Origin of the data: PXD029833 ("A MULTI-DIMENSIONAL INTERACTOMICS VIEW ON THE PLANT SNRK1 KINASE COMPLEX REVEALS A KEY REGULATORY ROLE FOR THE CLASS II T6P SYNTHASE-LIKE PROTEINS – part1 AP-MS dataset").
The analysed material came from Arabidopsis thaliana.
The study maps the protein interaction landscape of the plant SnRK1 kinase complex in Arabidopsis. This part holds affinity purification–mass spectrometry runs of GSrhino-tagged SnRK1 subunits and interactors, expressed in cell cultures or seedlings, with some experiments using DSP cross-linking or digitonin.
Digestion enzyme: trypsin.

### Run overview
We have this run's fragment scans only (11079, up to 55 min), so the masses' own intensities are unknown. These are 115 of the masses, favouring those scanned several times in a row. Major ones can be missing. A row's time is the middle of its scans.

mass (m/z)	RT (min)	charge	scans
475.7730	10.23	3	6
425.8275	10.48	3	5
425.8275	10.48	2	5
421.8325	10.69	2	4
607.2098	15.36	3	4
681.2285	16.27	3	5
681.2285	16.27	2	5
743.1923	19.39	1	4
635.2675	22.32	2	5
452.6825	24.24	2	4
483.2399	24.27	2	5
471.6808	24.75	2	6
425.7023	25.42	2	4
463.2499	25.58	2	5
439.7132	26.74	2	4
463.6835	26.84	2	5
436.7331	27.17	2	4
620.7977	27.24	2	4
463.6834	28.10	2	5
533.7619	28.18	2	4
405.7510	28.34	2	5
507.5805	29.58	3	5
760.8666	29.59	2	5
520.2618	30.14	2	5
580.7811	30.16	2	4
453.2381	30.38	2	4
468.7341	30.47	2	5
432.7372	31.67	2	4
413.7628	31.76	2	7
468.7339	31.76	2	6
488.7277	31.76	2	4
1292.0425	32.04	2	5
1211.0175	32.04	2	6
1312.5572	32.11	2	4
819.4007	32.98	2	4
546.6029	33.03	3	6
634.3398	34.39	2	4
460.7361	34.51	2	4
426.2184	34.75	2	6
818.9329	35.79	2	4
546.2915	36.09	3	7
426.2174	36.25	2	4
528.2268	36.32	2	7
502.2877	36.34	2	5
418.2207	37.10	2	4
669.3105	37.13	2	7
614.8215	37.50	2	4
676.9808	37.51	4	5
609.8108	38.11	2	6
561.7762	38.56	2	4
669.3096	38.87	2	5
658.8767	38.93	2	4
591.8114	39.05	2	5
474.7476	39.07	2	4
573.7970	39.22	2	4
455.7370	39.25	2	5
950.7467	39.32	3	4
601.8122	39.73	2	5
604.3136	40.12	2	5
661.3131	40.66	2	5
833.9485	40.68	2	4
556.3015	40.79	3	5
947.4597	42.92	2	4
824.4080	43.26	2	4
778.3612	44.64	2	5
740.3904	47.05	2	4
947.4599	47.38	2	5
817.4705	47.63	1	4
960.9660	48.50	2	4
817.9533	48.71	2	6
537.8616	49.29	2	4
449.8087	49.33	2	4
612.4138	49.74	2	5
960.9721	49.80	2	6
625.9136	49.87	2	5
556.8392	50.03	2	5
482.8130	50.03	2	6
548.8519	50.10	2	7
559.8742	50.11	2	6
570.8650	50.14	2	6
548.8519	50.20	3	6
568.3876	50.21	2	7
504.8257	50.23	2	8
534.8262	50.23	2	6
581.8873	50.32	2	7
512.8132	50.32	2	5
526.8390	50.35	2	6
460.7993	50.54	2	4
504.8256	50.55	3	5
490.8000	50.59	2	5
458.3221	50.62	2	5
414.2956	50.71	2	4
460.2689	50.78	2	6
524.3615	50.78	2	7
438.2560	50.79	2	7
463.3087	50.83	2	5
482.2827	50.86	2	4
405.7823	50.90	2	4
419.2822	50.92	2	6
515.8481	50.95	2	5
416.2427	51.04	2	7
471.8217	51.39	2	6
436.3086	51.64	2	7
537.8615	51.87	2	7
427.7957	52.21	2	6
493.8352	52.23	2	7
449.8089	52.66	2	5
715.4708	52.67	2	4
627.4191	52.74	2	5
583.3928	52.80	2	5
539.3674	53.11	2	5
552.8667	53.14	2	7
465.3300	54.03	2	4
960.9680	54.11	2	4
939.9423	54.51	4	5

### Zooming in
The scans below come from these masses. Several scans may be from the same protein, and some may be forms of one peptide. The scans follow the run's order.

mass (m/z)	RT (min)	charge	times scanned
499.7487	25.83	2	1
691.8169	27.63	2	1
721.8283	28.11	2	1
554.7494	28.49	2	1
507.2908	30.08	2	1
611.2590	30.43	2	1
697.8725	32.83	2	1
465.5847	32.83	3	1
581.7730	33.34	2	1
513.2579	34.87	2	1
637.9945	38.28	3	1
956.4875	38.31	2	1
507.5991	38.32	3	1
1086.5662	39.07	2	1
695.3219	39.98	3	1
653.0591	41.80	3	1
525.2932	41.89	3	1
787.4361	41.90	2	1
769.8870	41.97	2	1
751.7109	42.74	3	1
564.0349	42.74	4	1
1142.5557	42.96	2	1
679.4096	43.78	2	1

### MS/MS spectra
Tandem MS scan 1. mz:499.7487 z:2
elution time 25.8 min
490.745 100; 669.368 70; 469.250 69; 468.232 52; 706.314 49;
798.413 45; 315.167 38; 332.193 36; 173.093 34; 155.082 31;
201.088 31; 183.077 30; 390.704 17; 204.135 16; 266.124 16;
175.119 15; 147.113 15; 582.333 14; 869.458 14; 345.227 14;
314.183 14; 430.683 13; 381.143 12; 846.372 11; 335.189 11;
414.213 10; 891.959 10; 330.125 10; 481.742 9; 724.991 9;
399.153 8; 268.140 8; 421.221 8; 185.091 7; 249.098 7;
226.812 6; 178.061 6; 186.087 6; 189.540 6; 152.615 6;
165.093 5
Likeliest peptide: EAESLHQGK (very strong, 99%)
From: Peptidyl-prolyl cis-trans isomerase CYP95 (CYP95, Q8RWY7)
Ion assignments: y1 = 147.113 | a2 = 173.093 | b2-H2O = 183.077 | int QG = 186.087 | b2 = 201.088 | y2 = 204.135 | int HQ = 266.124 | y3-H2O = 314.183 | y3-NH3 = 315.167 | y3 = 332.193 | y6++ = 335.189 | y7-H2O++ = 390.704 | b4-H2O = 399.153 | y4 = 469.250 | precursor-H2O++ = 490.745 | y5 = 582.333 | y6 = 669.368 | y7 = 798.413

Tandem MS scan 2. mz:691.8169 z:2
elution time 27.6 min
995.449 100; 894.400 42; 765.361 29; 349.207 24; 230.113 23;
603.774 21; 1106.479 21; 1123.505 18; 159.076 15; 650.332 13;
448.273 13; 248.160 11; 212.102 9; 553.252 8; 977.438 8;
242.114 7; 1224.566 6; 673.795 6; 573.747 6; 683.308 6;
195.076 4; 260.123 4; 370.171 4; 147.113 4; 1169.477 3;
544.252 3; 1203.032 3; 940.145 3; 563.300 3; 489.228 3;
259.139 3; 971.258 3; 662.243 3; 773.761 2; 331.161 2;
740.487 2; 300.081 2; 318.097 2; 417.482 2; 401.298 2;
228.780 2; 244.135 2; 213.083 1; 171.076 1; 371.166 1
Likeliest peptide: SATQTEDSDVTTK (very strong, 99%)
From: CobW C-terminal domain-containing protein (At1g80480, A0A654ESB2)
Ion assignments: y1 = 147.113 | b2 = 159.076 | int TQ-H2O = 212.102 | int TQ = 230.113 | b3-H2O = 242.114 | y2 = 248.160 | b3 = 260.123 | int TQT = 331.161 | y3 = 349.207 | b4-H2O = 370.171 | y4 = 448.273 | b5 = 489.228 | y10-H2O++ = 553.252 | y5 = 563.300 | y11-H2O++ = 603.774 | y6 = 650.332 | precursor-NH3++ = 683.308 | y7 = 765.361 | y8 = 894.400 | y9-H2O = 977.438 | y9 = 995.449 | y10-NH3 = 1106.479 | y10 = 1123.505 | y11 = 1224.566

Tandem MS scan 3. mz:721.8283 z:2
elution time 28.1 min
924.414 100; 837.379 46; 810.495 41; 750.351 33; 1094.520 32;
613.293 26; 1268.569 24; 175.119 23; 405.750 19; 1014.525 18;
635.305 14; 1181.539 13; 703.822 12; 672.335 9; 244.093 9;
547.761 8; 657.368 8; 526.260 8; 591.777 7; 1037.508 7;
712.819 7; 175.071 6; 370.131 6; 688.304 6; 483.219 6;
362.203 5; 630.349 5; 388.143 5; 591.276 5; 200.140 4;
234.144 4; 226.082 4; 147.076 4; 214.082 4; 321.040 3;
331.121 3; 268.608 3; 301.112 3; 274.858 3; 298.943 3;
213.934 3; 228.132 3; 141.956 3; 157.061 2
Likeliest peptide: SSSSGLSSHSSTYR (very strong, 99%)
From: RNA-binding KH domain-containing protein (At5g15270, Q0WNX3)
Ion assignments: a2 = 147.076 | b2-H2O = 157.061 | b2 = 175.071 | y1 = 175.119 | b3-H2O = 244.093 | b4-H2O = 331.121 | b5-H2O = 388.143 | y4 = 526.260 | y10++ = 547.761 | y11++ = 591.276 | y5 = 613.293 | precursor-H2O++ = 712.819 | y6 = 750.351 | y7 = 837.379 | y8 = 924.414 | y9 = 1037.508 | y10 = 1094.520 | y11 = 1181.539 | y12 = 1268.569

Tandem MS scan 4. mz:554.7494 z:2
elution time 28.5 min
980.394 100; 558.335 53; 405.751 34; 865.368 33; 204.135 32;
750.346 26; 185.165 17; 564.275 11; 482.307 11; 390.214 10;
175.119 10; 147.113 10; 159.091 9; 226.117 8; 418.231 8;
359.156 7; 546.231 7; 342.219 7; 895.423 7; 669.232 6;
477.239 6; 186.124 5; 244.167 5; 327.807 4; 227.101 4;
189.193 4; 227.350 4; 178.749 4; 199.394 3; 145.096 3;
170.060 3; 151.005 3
Likeliest peptide: KDDGESSWGK (very strong, 99%)
From: Protein RNA-directed DNA methylation 3 (RDM3, F4JW79)
Ion assignments: y1 = 147.113 | imm. W = 159.091 | y2-H2O = 186.124 | y2 = 204.135 | b2-H2O = 226.117 | b2-NH3 = 227.101 | b3 = 359.156 | y3 = 390.214 | precursor-NH3++ = 546.231 | y5 = 564.275 | y7 = 750.346 | y8 = 865.368 | y9 = 980.394

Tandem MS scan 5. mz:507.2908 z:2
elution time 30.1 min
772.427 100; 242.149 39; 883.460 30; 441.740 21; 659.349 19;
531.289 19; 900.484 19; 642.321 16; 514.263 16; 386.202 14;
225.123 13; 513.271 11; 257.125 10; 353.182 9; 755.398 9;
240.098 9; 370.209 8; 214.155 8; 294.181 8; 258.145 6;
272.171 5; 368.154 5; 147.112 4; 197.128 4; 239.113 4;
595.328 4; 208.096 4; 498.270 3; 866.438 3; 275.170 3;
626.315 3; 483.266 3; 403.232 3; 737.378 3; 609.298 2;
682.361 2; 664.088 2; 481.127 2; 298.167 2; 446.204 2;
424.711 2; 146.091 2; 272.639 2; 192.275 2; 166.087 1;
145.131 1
Likeliest peptide: IQLQQQQK (weak, 50%); alternatively LQLQQQQK (weak, 50%)
From: GYF domain-containing protein (At1g24300, F4I983)
Ion assignments (top candidate): y1 = 147.112 | a2 = 214.155 | b2-NH3 = 225.123 | b2 = 242.149 | int QQ = 257.125 | y2-NH3 = 258.145 | y2 = 275.170 | int QLQ = 370.209 | y3-NH3 = 386.202 | y3 = 403.232 | y4-NH3 = 514.263 | y4 = 531.289 | y5-NH3 = 642.321 | y5 = 659.349 | y6-NH3 = 755.398 | y6 = 772.427 | y7-NH3 = 883.460 | y7 = 900.484

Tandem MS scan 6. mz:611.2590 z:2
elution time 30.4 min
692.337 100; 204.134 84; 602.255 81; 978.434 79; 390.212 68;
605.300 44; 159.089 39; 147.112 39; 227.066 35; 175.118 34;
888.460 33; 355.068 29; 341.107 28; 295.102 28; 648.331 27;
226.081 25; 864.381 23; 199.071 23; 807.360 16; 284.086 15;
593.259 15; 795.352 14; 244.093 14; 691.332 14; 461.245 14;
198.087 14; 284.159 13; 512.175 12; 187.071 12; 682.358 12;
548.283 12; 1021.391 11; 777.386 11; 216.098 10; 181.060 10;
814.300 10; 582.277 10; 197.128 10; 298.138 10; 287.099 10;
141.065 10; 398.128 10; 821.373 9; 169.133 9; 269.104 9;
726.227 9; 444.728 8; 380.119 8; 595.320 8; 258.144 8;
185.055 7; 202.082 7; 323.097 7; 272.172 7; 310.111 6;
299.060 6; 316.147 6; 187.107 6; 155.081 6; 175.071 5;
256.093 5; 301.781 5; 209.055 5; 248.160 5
Likeliest peptide: QDGGGDSGSAWGK (very strong, 99%)
From: Protein RNA-directed DNA methylation 3 (RDM3, F4JW79)
Ion assignments: y1 = 147.112 | imm. W = 159.089 | y2-NH3 = 187.107 | y2 = 204.134 | a2 = 216.098 | b2-H2O = 226.081 | b2-NH3 = 227.066 | b2 = 244.093 | b3-NH3 = 284.086 | int DGGG = 287.099 | b4-NH3 = 341.107 | y3 = 390.212 | b5-NH3 = 398.128 | y4 = 461.245 | b6-H2O = 512.175 | y5 = 548.283 | precursor-H2O++ = 602.255 | y6 = 605.300 | y7 = 692.337 | y8 = 807.360 | b10-H2O = 814.300 | y9 = 864.381 | y11 = 978.434

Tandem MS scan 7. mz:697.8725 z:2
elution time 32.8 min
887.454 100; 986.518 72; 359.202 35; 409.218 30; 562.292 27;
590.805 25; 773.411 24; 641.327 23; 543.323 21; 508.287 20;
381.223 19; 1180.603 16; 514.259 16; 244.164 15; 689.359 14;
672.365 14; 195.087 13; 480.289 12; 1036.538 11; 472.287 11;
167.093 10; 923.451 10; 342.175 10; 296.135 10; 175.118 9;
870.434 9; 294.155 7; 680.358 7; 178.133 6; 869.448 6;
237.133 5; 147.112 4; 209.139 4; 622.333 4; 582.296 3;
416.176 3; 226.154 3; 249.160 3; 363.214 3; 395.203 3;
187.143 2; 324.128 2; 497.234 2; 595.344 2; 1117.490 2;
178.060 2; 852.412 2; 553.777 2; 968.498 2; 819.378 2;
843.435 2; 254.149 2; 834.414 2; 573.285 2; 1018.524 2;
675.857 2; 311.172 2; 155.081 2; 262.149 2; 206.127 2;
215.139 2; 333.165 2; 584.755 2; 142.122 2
Likeliest peptide: LTGHVNTEALPSR (very strong, 99%)
From: Single-stranded DNA-binding protein WHY2, mitochondrial (WHY2, Q8VYF7)
Ion assignments: int GH-CO = 167.093 | y1 = 175.118 | a2 = 187.143 | int GH = 195.087 | int HV-CO = 209.139 | b2 = 215.139 | int HV = 237.133 | a3 = 244.164 | b3-H2O = 254.149 | y2 = 262.149 | int GHV = 294.155 | int TGH = 296.135 | y3-NH3 = 342.175 | y3 = 359.202 | a4 = 381.223 | int TGHV = 395.203 | b4 = 409.218 | int NTEA = 416.176 | y4 = 472.287 | a5 = 480.289 | b5 = 508.287 | y5 = 543.323 | y10-NH3++ = 553.777 | y10++ = 562.292 | y11-NH3++ = 582.296 | y11++ = 590.805 | b6 = 622.333 | y12++ = 641.327 | y6 = 672.365 | precursor-NH3++ = 689.359 | y7 = 773.411 | b8-H2O = 834.414 | b8 = 852.412 | y8-H2O = 869.448 | y8-NH3 = 870.434 | y8 = 887.454 | b9 = 923.451 | y9 = 986.518 | b10-H2O = 1018.524 | b10 = 1036.538 | y11 = 1180.603

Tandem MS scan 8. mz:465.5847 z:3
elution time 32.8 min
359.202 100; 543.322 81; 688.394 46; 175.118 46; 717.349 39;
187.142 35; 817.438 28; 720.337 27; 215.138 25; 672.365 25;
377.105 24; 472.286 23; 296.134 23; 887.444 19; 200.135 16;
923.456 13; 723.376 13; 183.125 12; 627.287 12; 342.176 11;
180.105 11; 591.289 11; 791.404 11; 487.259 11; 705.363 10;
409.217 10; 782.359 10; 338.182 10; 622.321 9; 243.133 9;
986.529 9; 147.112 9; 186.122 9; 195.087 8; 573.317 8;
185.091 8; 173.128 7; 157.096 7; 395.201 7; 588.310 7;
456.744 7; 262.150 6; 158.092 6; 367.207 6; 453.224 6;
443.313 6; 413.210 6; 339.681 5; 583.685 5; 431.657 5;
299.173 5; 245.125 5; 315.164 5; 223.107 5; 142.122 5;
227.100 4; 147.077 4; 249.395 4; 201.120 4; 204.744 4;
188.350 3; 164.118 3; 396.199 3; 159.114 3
Same neutral mass as scan 7, in a different charge state and at about the same time. Shared peaks include that scan's b9, y1, y2, y3, y4, y5, y6 and y9.
Likeliest peptide: LTGHVNTEALPSR (very strong, 99%)
From: Single-stranded DNA-binding protein WHY2, mitochondrial (WHY2, Q8VYF7)
Ion assignments: int PS-CO = 157.096 | y1-NH3 = 158.092 | y1 = 175.118 | y3++ = 180.105 | int PS = 185.091 | a2 = 187.142 | int GH = 195.087 | b2 = 215.138 | y2-NH3 = 245.125 | y2 = 262.150 | int TGH = 296.134 | int VNT = 315.164 | y3-NH3 = 342.176 | y3 = 359.202 | int TGHV = 395.201 | b4 = 409.217 | b9-H2O++ = 453.224 | y4 = 472.286 | y5 = 543.322 | y6 = 672.365 | b7-H2O = 705.363 | b7 = 723.376 | b9 = 923.456 | y9 = 986.529

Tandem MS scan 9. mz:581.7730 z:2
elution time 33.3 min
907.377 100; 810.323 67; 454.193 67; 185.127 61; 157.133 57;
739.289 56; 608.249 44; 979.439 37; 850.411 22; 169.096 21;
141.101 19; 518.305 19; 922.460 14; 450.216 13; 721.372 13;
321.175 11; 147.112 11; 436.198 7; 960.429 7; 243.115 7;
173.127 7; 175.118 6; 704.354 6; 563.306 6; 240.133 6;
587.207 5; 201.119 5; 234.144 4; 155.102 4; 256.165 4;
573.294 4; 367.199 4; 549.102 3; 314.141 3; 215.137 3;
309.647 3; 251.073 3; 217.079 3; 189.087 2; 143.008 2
Likeliest peptide: ALAPAMGDDSSK (very strong, 99%)
From: AAA-type ATPase family protein (At1g24290, O48696)
Ion assignments: int AP-CO = 141.101 | y1 = 147.112 | a2 = 157.133 | int AP = 169.096 | b2 = 185.127 | y2 = 234.144 | int APA = 240.133 | b3 = 256.165 | y3 = 321.175 | y4 = 436.198 | y9++ = 454.193 | int PAMGDD = 587.207 | y6 = 608.249 | y7 = 739.289 | y8 = 810.323 | y9 = 907.377

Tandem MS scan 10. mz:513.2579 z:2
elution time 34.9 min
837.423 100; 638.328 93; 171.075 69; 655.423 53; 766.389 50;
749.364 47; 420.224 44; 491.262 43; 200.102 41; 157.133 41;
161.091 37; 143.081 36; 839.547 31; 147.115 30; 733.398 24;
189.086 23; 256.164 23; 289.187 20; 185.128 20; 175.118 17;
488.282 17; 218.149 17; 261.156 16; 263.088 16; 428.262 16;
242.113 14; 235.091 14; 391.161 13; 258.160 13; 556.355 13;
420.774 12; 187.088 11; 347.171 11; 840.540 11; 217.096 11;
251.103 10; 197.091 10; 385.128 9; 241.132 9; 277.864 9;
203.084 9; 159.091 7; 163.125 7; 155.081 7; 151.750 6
Likeliest peptide: STAQFAMAAK (very strong, 99%)
From: AT3G21215 protein (At3g21215, Q9ASW4)
Ion assignments: int AA = 143.081 | y1 = 147.115 | a2 = 161.091 | b2-H2O = 171.075 | b2 = 189.086 | int AQ = 200.102 | int AM = 203.084 | y2 = 218.149 | b3-H2O = 242.113 | y3 = 289.187 | int AQF = 347.171 | y4 = 420.224 | y5 = 491.262 | y6 = 638.328 | y7-NH3 = 749.364 | y7 = 766.389 | y8 = 837.423

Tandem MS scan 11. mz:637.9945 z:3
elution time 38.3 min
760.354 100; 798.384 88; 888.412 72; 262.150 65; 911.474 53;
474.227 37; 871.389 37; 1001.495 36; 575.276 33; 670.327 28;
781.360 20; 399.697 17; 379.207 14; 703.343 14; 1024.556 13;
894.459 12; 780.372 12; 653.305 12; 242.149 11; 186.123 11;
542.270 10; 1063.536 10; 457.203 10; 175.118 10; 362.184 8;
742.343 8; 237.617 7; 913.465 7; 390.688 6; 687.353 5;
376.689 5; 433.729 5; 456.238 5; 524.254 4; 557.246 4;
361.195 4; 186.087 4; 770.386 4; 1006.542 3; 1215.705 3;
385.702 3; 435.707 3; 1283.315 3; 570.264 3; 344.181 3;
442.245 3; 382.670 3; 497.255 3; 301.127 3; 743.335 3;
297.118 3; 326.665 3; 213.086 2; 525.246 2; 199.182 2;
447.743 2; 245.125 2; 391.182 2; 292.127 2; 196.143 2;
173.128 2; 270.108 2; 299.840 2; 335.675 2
Likeliest peptide: QLHYQQILQGQTPDSR (very strong, 99%)
From: GYF domain-containing protein (At1g24300, F4I983)
Ion assignments: y1 = 175.118 | int QG = 186.087 | int PD = 213.086 | y4++ = 237.617 | b2 = 242.149 | y2-NH3 = 245.125 | y2 = 262.150 | int YQ = 292.127 | int HY = 301.127 | b5-H2O++ = 326.665 | b3-H2O = 361.195 | b3-NH3 = 362.184 | b3 = 379.207 | b6-H2O++ = 390.688 | b6-NH3++ = 391.182 | b6++ = 399.697 | y8-H2O++ = 435.707 | b7++ = 456.238 | y4-NH3 = 457.203 | y4 = 474.227 | b4-H2O = 524.254 | b4-NH3 = 525.246 | b4 = 542.270 | int HYQQ = 557.246 | y5 = 575.276 | b5-NH3 = 653.305 | b5 = 670.327 | y7-H2O = 742.343 | y7-NH3 = 743.335 | y7 = 760.354 | a6 = 770.386 | b6-H2O = 780.372 | b6-NH3 = 781.360 | b6 = 798.384 | y8-NH3 = 871.389 | y8 = 888.412 | b7 = 911.474 | y9 = 1001.495 | b8-H2O = 1006.542 | b8 = 1024.556

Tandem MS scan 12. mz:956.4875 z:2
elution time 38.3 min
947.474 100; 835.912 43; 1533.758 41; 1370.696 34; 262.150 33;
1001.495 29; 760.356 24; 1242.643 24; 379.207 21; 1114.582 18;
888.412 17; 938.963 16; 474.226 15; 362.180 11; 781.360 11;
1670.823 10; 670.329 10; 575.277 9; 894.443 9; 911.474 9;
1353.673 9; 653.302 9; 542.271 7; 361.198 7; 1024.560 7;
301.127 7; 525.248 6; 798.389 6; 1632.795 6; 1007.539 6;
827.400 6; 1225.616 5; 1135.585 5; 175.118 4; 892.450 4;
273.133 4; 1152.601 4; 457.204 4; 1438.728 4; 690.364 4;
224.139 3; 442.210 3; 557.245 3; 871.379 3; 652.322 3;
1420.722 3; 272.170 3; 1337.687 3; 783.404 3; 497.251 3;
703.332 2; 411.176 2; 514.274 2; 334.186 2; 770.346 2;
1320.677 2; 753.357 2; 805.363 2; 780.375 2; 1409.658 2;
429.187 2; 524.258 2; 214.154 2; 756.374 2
Same neutral mass as scan 11, in a different charge state and at about the same time. The peaks in common include that scan's b8, y1, y2, y4, y5, y7, y8 and y9.
Likeliest peptide: QLHYQQILQGQTPDSR (very strong, 99%)
From: GYF domain-containing protein (At1g24300, F4I983)
Ion assignments: y1 = 175.118 | a2 = 214.154 | b2-H2O = 224.139 | y2 = 262.150 | int HY-CO = 273.133 | int HY = 301.127 | b3-H2O = 361.198 | b3-NH3 = 362.180 | b3 = 379.207 | int HYQ = 429.187 | y4-NH3 = 457.204 | y4 = 474.226 | a4 = 514.274 | b4-H2O = 524.258 | b4-NH3 = 525.248 | b4 = 542.271 | int HYQQ = 557.245 | y5 = 575.277 | b5-H2O = 652.322 | b5-NH3 = 653.302 | b5 = 670.329 | y6 = 703.332 | y7 = 760.356 | b6-H2O = 780.375 | b6-NH3 = 781.360 | b6 = 798.389 | y14-NH3++ = 827.400 | y14++ = 835.912 | y8-NH3 = 871.379 | y8 = 888.412 | y15++ = 892.450 | b7-NH3 = 894.443 | b7 = 911.474 | precursor-H2O++ = 947.474 | y9 = 1001.495 | b8-NH3 = 1007.539 | b8 = 1024.560 | y10 = 1114.582 | b9-NH3 = 1135.585 | b9 = 1152.601 | y11-NH3 = 1225.616 | y11 = 1242.643 | b11-NH3 = 1320.677 | b11 = 1337.687 | y12-NH3 = 1353.673 | y12 = 1370.696 | b12-H2O = 1420.722 | b12 = 1438.728 | y13 = 1533.758 | b14-H2O = 1632.795 | y14 = 1670.823

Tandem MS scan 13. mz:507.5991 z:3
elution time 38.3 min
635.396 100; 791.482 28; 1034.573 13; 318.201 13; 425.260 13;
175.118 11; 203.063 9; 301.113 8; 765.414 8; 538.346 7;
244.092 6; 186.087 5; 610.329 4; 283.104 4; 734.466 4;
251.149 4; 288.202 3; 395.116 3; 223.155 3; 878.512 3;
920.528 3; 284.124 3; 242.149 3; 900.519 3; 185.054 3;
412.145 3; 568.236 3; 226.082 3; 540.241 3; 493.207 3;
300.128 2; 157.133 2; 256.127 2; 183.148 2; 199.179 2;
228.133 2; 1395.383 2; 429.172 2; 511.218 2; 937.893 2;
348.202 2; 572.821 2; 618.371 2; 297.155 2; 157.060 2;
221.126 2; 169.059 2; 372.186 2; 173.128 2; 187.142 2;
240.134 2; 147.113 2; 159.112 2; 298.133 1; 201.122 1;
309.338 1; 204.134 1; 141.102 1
Likeliest peptide: DSVGQNEGVPLHLR (very strong, 99%)
From: AAA-type ATPase family protein (At1g24290, O48696)
Ion assignments: y1 = 175.118 | b2-H2O = 185.054 | int GQ = 186.087 | b2 = 203.063 | int LH-CO = 223.155 | int NE-H2O = 226.082 | int NE = 244.092 | int LH = 251.149 | int NEG-H2O = 283.104 | b3-H2O = 284.124 | y2 = 288.202 | int GQN = 300.128 | int NEG = 301.113 | y5++ = 318.201 | int PLH = 348.202 | int SVGQ = 372.186 | y3 = 425.260 | int GQNE = 429.172 | y4 = 538.346 | y11++ = 610.329 | y5-NH3 = 618.371 | y5 = 635.396 | y6 = 734.466 | y7 = 791.482 | y8 = 920.528 | y9 = 1034.573

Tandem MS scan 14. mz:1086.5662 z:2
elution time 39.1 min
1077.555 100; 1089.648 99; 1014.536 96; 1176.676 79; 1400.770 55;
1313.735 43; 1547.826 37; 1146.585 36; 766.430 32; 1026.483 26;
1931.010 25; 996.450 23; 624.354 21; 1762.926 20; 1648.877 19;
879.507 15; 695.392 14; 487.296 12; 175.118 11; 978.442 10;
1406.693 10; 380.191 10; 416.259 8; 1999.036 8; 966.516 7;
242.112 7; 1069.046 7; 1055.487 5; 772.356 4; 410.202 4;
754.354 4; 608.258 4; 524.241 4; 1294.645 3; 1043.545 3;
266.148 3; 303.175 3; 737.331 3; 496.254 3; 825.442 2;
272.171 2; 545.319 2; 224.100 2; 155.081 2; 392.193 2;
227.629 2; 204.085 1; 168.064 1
Likeliest peptide: unidentified

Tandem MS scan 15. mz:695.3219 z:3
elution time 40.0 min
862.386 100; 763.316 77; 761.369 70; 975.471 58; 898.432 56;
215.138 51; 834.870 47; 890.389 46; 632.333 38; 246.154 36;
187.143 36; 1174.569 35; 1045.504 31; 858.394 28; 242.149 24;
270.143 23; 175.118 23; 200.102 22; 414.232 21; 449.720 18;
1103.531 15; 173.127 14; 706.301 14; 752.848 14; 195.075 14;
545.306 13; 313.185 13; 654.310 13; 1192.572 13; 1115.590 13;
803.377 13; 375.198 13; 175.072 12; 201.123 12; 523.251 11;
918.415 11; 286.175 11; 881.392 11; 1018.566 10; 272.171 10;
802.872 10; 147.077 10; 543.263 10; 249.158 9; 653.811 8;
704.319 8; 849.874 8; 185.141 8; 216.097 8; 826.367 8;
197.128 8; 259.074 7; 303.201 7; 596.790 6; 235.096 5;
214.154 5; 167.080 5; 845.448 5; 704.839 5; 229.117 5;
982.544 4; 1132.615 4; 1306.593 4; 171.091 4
Likeliest peptide: not identified
Seems to contain ions of: TLAQIVGSEDEAR, 2+, precursor 694.85. Ions: y1 = 175.118 | b2 = 215.138 | y2 = 246.154 | b3 = 286.175 | y3 = 375.198 | b4 = 414.232 | y6 = 706.301 | y8 = 862.386 | y9 = 975.471 | y10 = 1103.531 | y11 = 1174.569

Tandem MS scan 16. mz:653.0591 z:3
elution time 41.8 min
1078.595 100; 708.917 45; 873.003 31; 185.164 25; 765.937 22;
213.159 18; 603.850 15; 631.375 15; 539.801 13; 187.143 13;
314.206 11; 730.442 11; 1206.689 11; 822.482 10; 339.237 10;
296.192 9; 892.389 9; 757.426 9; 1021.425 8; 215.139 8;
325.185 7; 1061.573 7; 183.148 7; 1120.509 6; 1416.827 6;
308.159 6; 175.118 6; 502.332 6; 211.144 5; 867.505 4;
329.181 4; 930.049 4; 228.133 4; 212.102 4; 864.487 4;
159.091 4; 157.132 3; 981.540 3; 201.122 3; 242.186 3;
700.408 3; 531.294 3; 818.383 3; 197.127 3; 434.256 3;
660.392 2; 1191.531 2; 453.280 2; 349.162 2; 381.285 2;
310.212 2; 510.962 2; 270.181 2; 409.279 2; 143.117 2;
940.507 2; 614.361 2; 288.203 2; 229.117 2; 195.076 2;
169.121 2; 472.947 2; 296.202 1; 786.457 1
Likeliest peptide: VLTLNPLKPNHVETLLR (very strong, 99%)
From: AAA-type ATPase family protein (At1g24290, O48696)
Ion assignments: y1 = 175.118 | int PL-CO = 183.148 | a2 = 185.164 | int LT-CO = 187.143 | int LT-H2O = 197.127 | int VE-CO = 201.122 | int PL = 211.144 | int NP = 212.102 | b2 = 213.159 | int LT = 215.139 | int LN = 228.133 | int VE = 229.117 | int LK = 242.186 | y2 = 288.203 | b3-H2O = 296.192 | b3 = 314.206 | int LNP = 325.185 | int TLN = 329.181 | int PLK = 339.237 | int PNH = 349.162 | b4-H2O = 409.279 | y7++ = 434.256 | int NPLK = 453.280 | y4 = 502.332 | y9++ = 539.801 | y10++ = 603.850 | b11++ = 614.361 | y5 = 631.375 | y11++ = 660.392 | y12-NH3++ = 700.408 | y12++ = 708.917 | y6 = 730.442 | y13-NH3++ = 757.426 | y13++ = 765.937 | y14++ = 822.482 | y15-NH3++ = 864.487 | y7 = 867.505 | y15++ = 873.003 | y8 = 981.540 | y9-NH3 = 1061.573 | y9 = 1078.595 | y10 = 1206.689 | y12 = 1416.827

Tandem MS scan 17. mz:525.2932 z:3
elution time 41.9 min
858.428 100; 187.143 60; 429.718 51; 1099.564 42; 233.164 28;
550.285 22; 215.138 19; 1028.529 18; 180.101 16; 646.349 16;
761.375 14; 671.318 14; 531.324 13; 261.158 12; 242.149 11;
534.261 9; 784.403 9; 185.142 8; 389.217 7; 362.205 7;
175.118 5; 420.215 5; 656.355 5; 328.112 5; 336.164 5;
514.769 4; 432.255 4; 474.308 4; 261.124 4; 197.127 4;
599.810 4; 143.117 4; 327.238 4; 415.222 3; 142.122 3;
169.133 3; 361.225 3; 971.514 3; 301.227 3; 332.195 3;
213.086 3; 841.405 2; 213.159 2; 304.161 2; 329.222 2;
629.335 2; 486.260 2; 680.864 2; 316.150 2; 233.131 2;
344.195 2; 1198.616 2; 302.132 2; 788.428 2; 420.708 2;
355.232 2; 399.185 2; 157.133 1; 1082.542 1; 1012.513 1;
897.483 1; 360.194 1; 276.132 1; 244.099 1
Likeliest peptide: TIFIAGLPDDVKER (very strong, 99%)
From: AT3G21215 protein (At3g21215, Q9ASW4)
Ion assignments: y1 = 175.118 | a2 = 187.143 | b2-H2O = 197.127 | int PD = 213.086 | b2 = 215.138 | int IF-CO = 233.164 | int IAG = 242.149 | int IF = 261.158 | y2 = 304.161 | int PDD = 328.112 | int FIA = 332.195 | b3-H2O = 344.195 | int IAGL = 355.232 | b3 = 362.205 | int FIAG = 389.217 | y7-H2O++ = 420.708 | y7++ = 429.718 | y3 = 432.255 | y8++ = 486.260 | y9++ = 514.769 | y4 = 531.324 | y10++ = 550.285 | y5 = 646.349 | y6 = 761.375 | y7-NH3 = 841.405 | y7 = 858.428 | y8 = 971.514 | y9 = 1028.529 | y10-NH3 = 1082.542 | y10 = 1099.564

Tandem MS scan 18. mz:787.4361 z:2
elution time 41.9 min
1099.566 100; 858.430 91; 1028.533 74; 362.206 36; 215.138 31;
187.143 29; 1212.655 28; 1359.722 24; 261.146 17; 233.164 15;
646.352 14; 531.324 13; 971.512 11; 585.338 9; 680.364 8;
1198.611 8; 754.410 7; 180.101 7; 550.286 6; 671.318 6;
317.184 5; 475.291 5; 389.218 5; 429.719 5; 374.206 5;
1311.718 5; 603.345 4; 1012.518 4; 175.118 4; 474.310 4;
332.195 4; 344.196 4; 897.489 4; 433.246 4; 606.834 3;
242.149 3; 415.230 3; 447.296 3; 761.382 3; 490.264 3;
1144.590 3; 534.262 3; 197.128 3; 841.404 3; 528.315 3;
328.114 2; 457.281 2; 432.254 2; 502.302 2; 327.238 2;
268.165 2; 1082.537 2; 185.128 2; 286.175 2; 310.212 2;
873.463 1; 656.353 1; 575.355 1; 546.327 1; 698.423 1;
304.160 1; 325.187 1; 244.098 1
The same neutral mass as scan 17, at another charge and at about the same time. Shared peaks include that scan's y5, y6, y7, y7++, y8, y9, y10 and y10++.
Likeliest peptide: TIFIAGLPDDVKER (very strong, 99%)
From: AT3G21215 protein (At3g21215, Q9ASW4)
Ion assignments: y1 = 175.118 | int IA = 185.128 | a2 = 187.143 | b2-H2O = 197.128 | b2 = 215.138 | int IAG = 242.149 | int GLP = 268.165 | y2 = 304.160 | int PDD = 328.114 | int FIA = 332.195 | b3-H2O = 344.196 | b3 = 362.206 | int FIAG = 389.218 | y3-NH3 = 415.230 | y7++ = 429.719 | y3 = 432.254 | a4 = 447.296 | b4-H2O = 457.281 | b4 = 475.291 | b5-H2O = 528.315 | y4 = 531.324 | b5 = 546.327 | y10++ = 550.286 | a6 = 575.355 | b6-H2O = 585.338 | b6 = 603.345 | y11++ = 606.834 | y5 = 646.352 | y12++ = 680.364 | b7-H2O = 698.423 | y6 = 761.382 | y7-NH3 = 841.404 | y7 = 858.430 | y8 = 971.512 | y9 = 1028.533 | y10-NH3 = 1082.537 | y10 = 1099.566 | y11 = 1212.655 | y12 = 1359.722

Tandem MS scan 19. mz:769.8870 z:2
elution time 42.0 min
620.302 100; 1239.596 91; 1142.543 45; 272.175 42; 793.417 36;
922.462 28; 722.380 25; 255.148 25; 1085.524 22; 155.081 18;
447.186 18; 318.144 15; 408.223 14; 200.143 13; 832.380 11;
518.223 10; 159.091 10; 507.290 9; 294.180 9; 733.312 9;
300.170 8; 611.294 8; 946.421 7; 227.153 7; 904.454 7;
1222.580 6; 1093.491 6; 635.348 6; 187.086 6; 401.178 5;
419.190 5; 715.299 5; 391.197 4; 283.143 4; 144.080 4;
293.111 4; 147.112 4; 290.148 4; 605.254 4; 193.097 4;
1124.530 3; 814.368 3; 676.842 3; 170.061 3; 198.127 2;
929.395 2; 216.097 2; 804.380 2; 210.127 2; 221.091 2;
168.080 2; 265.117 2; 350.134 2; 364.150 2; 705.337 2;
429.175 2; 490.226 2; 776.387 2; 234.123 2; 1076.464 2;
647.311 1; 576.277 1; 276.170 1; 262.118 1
Likeliest peptide: WLPGYEASQVNFK (very strong, 99%)
From: AT3G21215 protein (At3g21215, Q9ASW4)
Ion assignments: y1 = 147.112 | int PG = 155.081 | imm. W = 159.091 | int GY-CO = 193.097 | int SQ = 216.097 | int GY = 221.091 | int NF-CO = 234.123 | int NF = 262.118 | int YE-CO = 265.117 | a2 = 272.175 | y2-H2O = 276.170 | int YE = 293.111 | y2 = 294.180 | b2 = 300.170 | int PGY = 318.144 | int GYE = 350.134 | int YEA = 364.150 | y3-NH3 = 391.197 | y3 = 408.223 | int PGYE = 447.186 | y4 = 507.290 | int PGYEA = 518.223 | int PGYEAS = 605.254 | y11-H2O++ = 611.294 | y11++ = 620.302 | y5 = 635.348 | y12++ = 676.842 | y6 = 722.380 | y7-NH3 = 776.387 | y7 = 793.417 | y8-H2O = 904.454 | y8 = 922.462 | y9 = 1085.524 | y10-H2O = 1124.530 | y10 = 1142.543 | y11-NH3 = 1222.580 | y11 = 1239.596

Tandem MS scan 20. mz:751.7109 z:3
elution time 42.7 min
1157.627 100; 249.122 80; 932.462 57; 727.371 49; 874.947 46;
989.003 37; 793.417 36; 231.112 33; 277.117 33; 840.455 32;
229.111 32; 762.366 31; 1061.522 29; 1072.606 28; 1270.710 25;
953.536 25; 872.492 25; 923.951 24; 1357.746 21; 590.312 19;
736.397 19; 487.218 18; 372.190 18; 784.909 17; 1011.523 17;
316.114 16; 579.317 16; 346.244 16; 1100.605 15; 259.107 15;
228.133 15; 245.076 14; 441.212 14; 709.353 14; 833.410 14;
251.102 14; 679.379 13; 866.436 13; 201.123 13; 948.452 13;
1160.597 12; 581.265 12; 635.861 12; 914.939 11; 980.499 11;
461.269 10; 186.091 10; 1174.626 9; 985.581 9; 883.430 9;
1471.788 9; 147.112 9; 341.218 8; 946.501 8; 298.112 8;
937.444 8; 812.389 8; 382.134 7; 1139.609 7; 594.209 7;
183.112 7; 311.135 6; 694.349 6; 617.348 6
Likeliest peptide: EFLDYNNSIGFIIHEDAKK (very strong, 99%)
From: Eukaryotic translation initiation factor 4E-1 (EIF4E1, O23252)
Ion assignments: y1 = 147.112 | int SI-H2O = 183.112 | int SI = 201.123 | int ED = 245.076 | a2 = 249.122 | b2-H2O = 259.107 | b2 = 277.117 | int EDA = 316.114 | y3 = 346.244 | b3-H2O = 372.190 | int HED = 382.134 | y4 = 461.269 | b4-H2O = 487.218 | y10++ = 579.317 | y5 = 590.312 | y11++ = 635.861 | y12++ = 679.379 | y6-H2O = 709.353 | y6 = 727.371 | y13++ = 736.397 | y14-NH3++ = 784.909 | y14++ = 793.417 | y7 = 840.455 | y15-NH3++ = 866.436 | y15++ = 874.947 | y16-NH3++ = 923.951 | y16++ = 932.462 | y8 = 953.536 | y17-NH3++ = 980.499 | y17++ = 989.003 | y9 = 1100.605 | y10-H2O = 1139.609 | y10 = 1157.627 | y11 = 1270.710 | y12 = 1357.746 | y13 = 1471.788

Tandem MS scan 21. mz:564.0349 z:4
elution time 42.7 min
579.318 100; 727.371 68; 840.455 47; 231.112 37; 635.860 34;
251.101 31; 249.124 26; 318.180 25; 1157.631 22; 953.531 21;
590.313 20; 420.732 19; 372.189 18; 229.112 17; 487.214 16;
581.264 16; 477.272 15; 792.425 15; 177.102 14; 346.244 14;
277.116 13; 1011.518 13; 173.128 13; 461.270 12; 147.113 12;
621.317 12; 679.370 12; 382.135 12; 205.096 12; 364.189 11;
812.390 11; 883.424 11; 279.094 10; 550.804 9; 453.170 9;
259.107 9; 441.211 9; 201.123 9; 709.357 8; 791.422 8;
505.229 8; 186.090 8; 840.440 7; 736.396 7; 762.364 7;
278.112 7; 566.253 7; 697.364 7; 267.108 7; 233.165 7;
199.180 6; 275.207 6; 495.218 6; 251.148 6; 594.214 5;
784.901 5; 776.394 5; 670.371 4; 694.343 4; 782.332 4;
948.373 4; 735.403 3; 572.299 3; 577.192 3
Same neutral mass as scan 20, in a different charge state and at about the same time. Shared peaks include scan 20's y6, y7, y8, y10, y10++, y11++, y12++ and y13++.
Likeliest peptide: EFLDYNNSIGFIIHEDAKK (very strong, 99%)
From: Eukaryotic translation initiation factor 4E-1 (EIF4E1, O23252)
Ion assignments: y1 = 147.113 | int SI-CO = 173.128 | int GF-CO = 177.102 | int SI = 201.123 | int GF = 205.096 | a2 = 249.124 | int DY-CO = 251.101 | int IH = 251.148 | b2-H2O = 259.107 | int HE = 267.108 | y2 = 275.207 | b2 = 277.116 | int YN = 278.112 | int DY = 279.094 | int IGF = 318.180 | y3 = 346.244 | y6++ = 364.189 | b3-H2O = 372.189 | int HED = 382.135 | y7++ = 420.732 | int HEDA = 453.170 | y4 = 461.270 | y8++ = 477.272 | b4-H2O = 487.214 | int IHED = 495.218 | b4 = 505.229 | y9++ = 550.804 | y5-H2O = 572.299 | y10++ = 579.318 | y5 = 590.313 | y11++ = 635.860 | y12-H2O++ = 670.371 | y12++ = 679.370 | y6-H2O = 709.357 | y6 = 727.371 | y13++ = 736.396 | b6 = 782.332 | y14-NH3++ = 784.901 | y7 = 840.455 | y8 = 953.531 | y10 = 1157.631

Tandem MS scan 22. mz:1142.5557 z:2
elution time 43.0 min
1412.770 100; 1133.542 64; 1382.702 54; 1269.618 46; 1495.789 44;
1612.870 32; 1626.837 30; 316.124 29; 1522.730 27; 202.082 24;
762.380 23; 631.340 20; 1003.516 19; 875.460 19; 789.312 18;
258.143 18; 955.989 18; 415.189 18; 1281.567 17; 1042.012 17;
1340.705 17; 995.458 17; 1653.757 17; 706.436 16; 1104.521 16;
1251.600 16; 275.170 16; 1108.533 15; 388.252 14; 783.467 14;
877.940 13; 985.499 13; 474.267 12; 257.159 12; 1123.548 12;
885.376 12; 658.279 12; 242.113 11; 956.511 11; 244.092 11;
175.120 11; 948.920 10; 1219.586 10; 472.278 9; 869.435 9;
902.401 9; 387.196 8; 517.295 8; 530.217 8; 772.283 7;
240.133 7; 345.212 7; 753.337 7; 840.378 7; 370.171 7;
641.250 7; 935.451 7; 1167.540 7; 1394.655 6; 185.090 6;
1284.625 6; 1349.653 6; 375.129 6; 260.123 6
Likeliest peptide: SNNVDQMLLEHQLMNELQK (very strong, 99%)
From: GYF domain-containing protein (At1g24300, F4I983)
Ion assignments: b2 = 202.082 | int DQ = 244.092 | y2-H2O = 257.159 | y2-NH3 = 258.143 | y2 = 275.170 | b3 = 316.124 | int DQM = 375.129 | a4 = 387.196 | y3 = 388.252 | b4 = 415.189 | y4 = 517.295 | b5 = 530.217 | y5 = 631.340 | b6-NH3 = 641.250 | b6 = 658.279 | b13-NH3++ = 753.337 | y6 = 762.380 | b7-NH3 = 772.283 | b7 = 789.312 | y14-NH3++ = 869.435 | y7 = 875.460 | y14++ = 877.940 | b8-NH3 = 885.376 | b8 = 902.401 | y15++ = 935.451 | b16++ = 948.920 | y8-H2O = 985.499 | y8 = 1003.516 | y17++ = 1042.012 | y9-NH3 = 1123.548 | precursor-H2O++ = 1133.542 | y10-H2O = 1251.600 | y10 = 1269.618 | b11 = 1281.567 | y11 = 1382.702 | y12 = 1495.789 | b13 = 1522.730 | y13 = 1626.837 | b14 = 1653.757

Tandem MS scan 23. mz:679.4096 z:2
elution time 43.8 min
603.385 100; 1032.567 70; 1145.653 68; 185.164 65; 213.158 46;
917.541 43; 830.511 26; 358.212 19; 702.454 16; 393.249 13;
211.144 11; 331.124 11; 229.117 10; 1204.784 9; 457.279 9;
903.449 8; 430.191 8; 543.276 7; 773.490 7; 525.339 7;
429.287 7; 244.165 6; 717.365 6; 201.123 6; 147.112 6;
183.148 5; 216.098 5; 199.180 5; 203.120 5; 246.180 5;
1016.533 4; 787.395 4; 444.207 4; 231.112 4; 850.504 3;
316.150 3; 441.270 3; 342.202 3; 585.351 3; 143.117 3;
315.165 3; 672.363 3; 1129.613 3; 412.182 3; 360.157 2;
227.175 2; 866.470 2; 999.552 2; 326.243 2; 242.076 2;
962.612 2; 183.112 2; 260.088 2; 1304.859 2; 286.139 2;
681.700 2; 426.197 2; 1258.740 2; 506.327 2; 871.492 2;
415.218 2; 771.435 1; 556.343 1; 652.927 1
Likeliest peptide: VIIDSGAVPLFVK (very strong, 99%)
From: Importin subunit alpha-6 (IMPA6, Q9FWY7)
Ion assignments: y1 = 147.112 | int PL-CO = 183.148 | a2 = 185.164 | int II-CO = 199.180 | int ID-CO = 201.123 | int PL = 211.144 | b2 = 213.158 | int SGA = 216.098 | int II = 227.175 | int ID = 229.117 | int DSG-H2O = 242.076 | y2 = 246.180 | int DSG = 260.088 | int SGAV = 315.165 | int IDS = 316.150 | b3 = 326.243 | int DSGA = 331.124 | int IID = 342.202 | int PLF = 358.212 | y3 = 393.249 | b4 = 441.270 | int VPLF = 457.279 | y4 = 506.327 | y5 = 603.385 | y6 = 702.454 | y7 = 773.490 | y8 = 830.511 | y9 = 917.541 | y10 = 1032.567 | y11 = 1145.653 | y12 = 1258.740

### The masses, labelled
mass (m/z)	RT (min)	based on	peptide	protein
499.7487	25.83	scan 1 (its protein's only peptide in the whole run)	EAESLHQGK	CYP95 (rests on one peptide)
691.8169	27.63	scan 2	SATQTEDSDVTTK	CobW C-terminal domain-containing protein (A0A654ESB2)
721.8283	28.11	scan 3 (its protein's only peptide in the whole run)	SSSSGLSSHSSTYR	RNA-binding KH domain-containing protein (Q0WNX3) (rests on one peptide)
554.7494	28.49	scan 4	KDDGESSWGK	RDM3
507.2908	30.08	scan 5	IQLQQQQK (I or L uncertain)	GYF domain-containing protein (F4I983)
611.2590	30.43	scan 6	QDGGGDSGSAWGK	RDM3
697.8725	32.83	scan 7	LTGHVNTEALPSR	WHY2
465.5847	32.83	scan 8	LTGHVNTEALPSR	WHY2
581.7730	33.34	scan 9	ALAPAMGDDSSK	AAA-type ATPase family protein (O48696)
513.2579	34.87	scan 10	STAQFAMAAK	AT3G21215 protein (Q9ASW4)
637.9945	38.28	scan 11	QLHYQQILQGQTPDSR	GYF domain-containing protein (F4I983)
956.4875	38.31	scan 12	QLHYQQILQGQTPDSR	GYF domain-containing protein (F4I983)
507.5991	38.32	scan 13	DSVGQNEGVPLHLR	AAA-type ATPase family protein (O48696)
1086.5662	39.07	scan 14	unknown	-
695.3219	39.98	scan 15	unknown	-
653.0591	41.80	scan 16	VLTLNPLKPNHVETLLR	AAA-type ATPase family protein (O48696)
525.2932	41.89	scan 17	TIFIAGLPDDVKER	AT3G21215 protein (Q9ASW4)
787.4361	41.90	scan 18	TIFIAGLPDDVKER	AT3G21215 protein (Q9ASW4)
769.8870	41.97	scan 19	WLPGYEASQVNFK	AT3G21215 protein (Q9ASW4)
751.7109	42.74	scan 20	EFLDYNNSIGFIIHEDAKK	EIF4E1
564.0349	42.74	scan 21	EFLDYNNSIGFIIHEDAKK	EIF4E1
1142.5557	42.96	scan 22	SNNVDQMLLEHQLMNELQK	GYF domain-containing protein (F4I983)
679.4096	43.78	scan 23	VIIDSGAVPLFVK	IMPA6

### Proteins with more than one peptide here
- Scans 4 and 6: 2 peptides of Protein RNA-directed DNA methylation 3 (RDM3, F4JW79). These scans cover residues 1046-1055 and 1207-1219 of its 1493 residues.
- Scans 5, 11, 12 and 22: 3 peptides of GYF domain-containing protein (At1g24300, F4I983). These scans cover residues 787-794, 847-862 and 872-890 of its 1495 residues.
- Scans 9, 13 and 16: 3 peptides of AAA-type ATPase family protein (At1g24290, O48696). These scans cover residues 60-71, 251-267 and 453-466 of its 525 residues.
- Scans 10, 17, 18 and 19: 3 peptides of AT3G21215 protein (At3g21215, Q9ASW4). These scans cover residues 60-73, 81-93 and 104-113 of its 339 residues.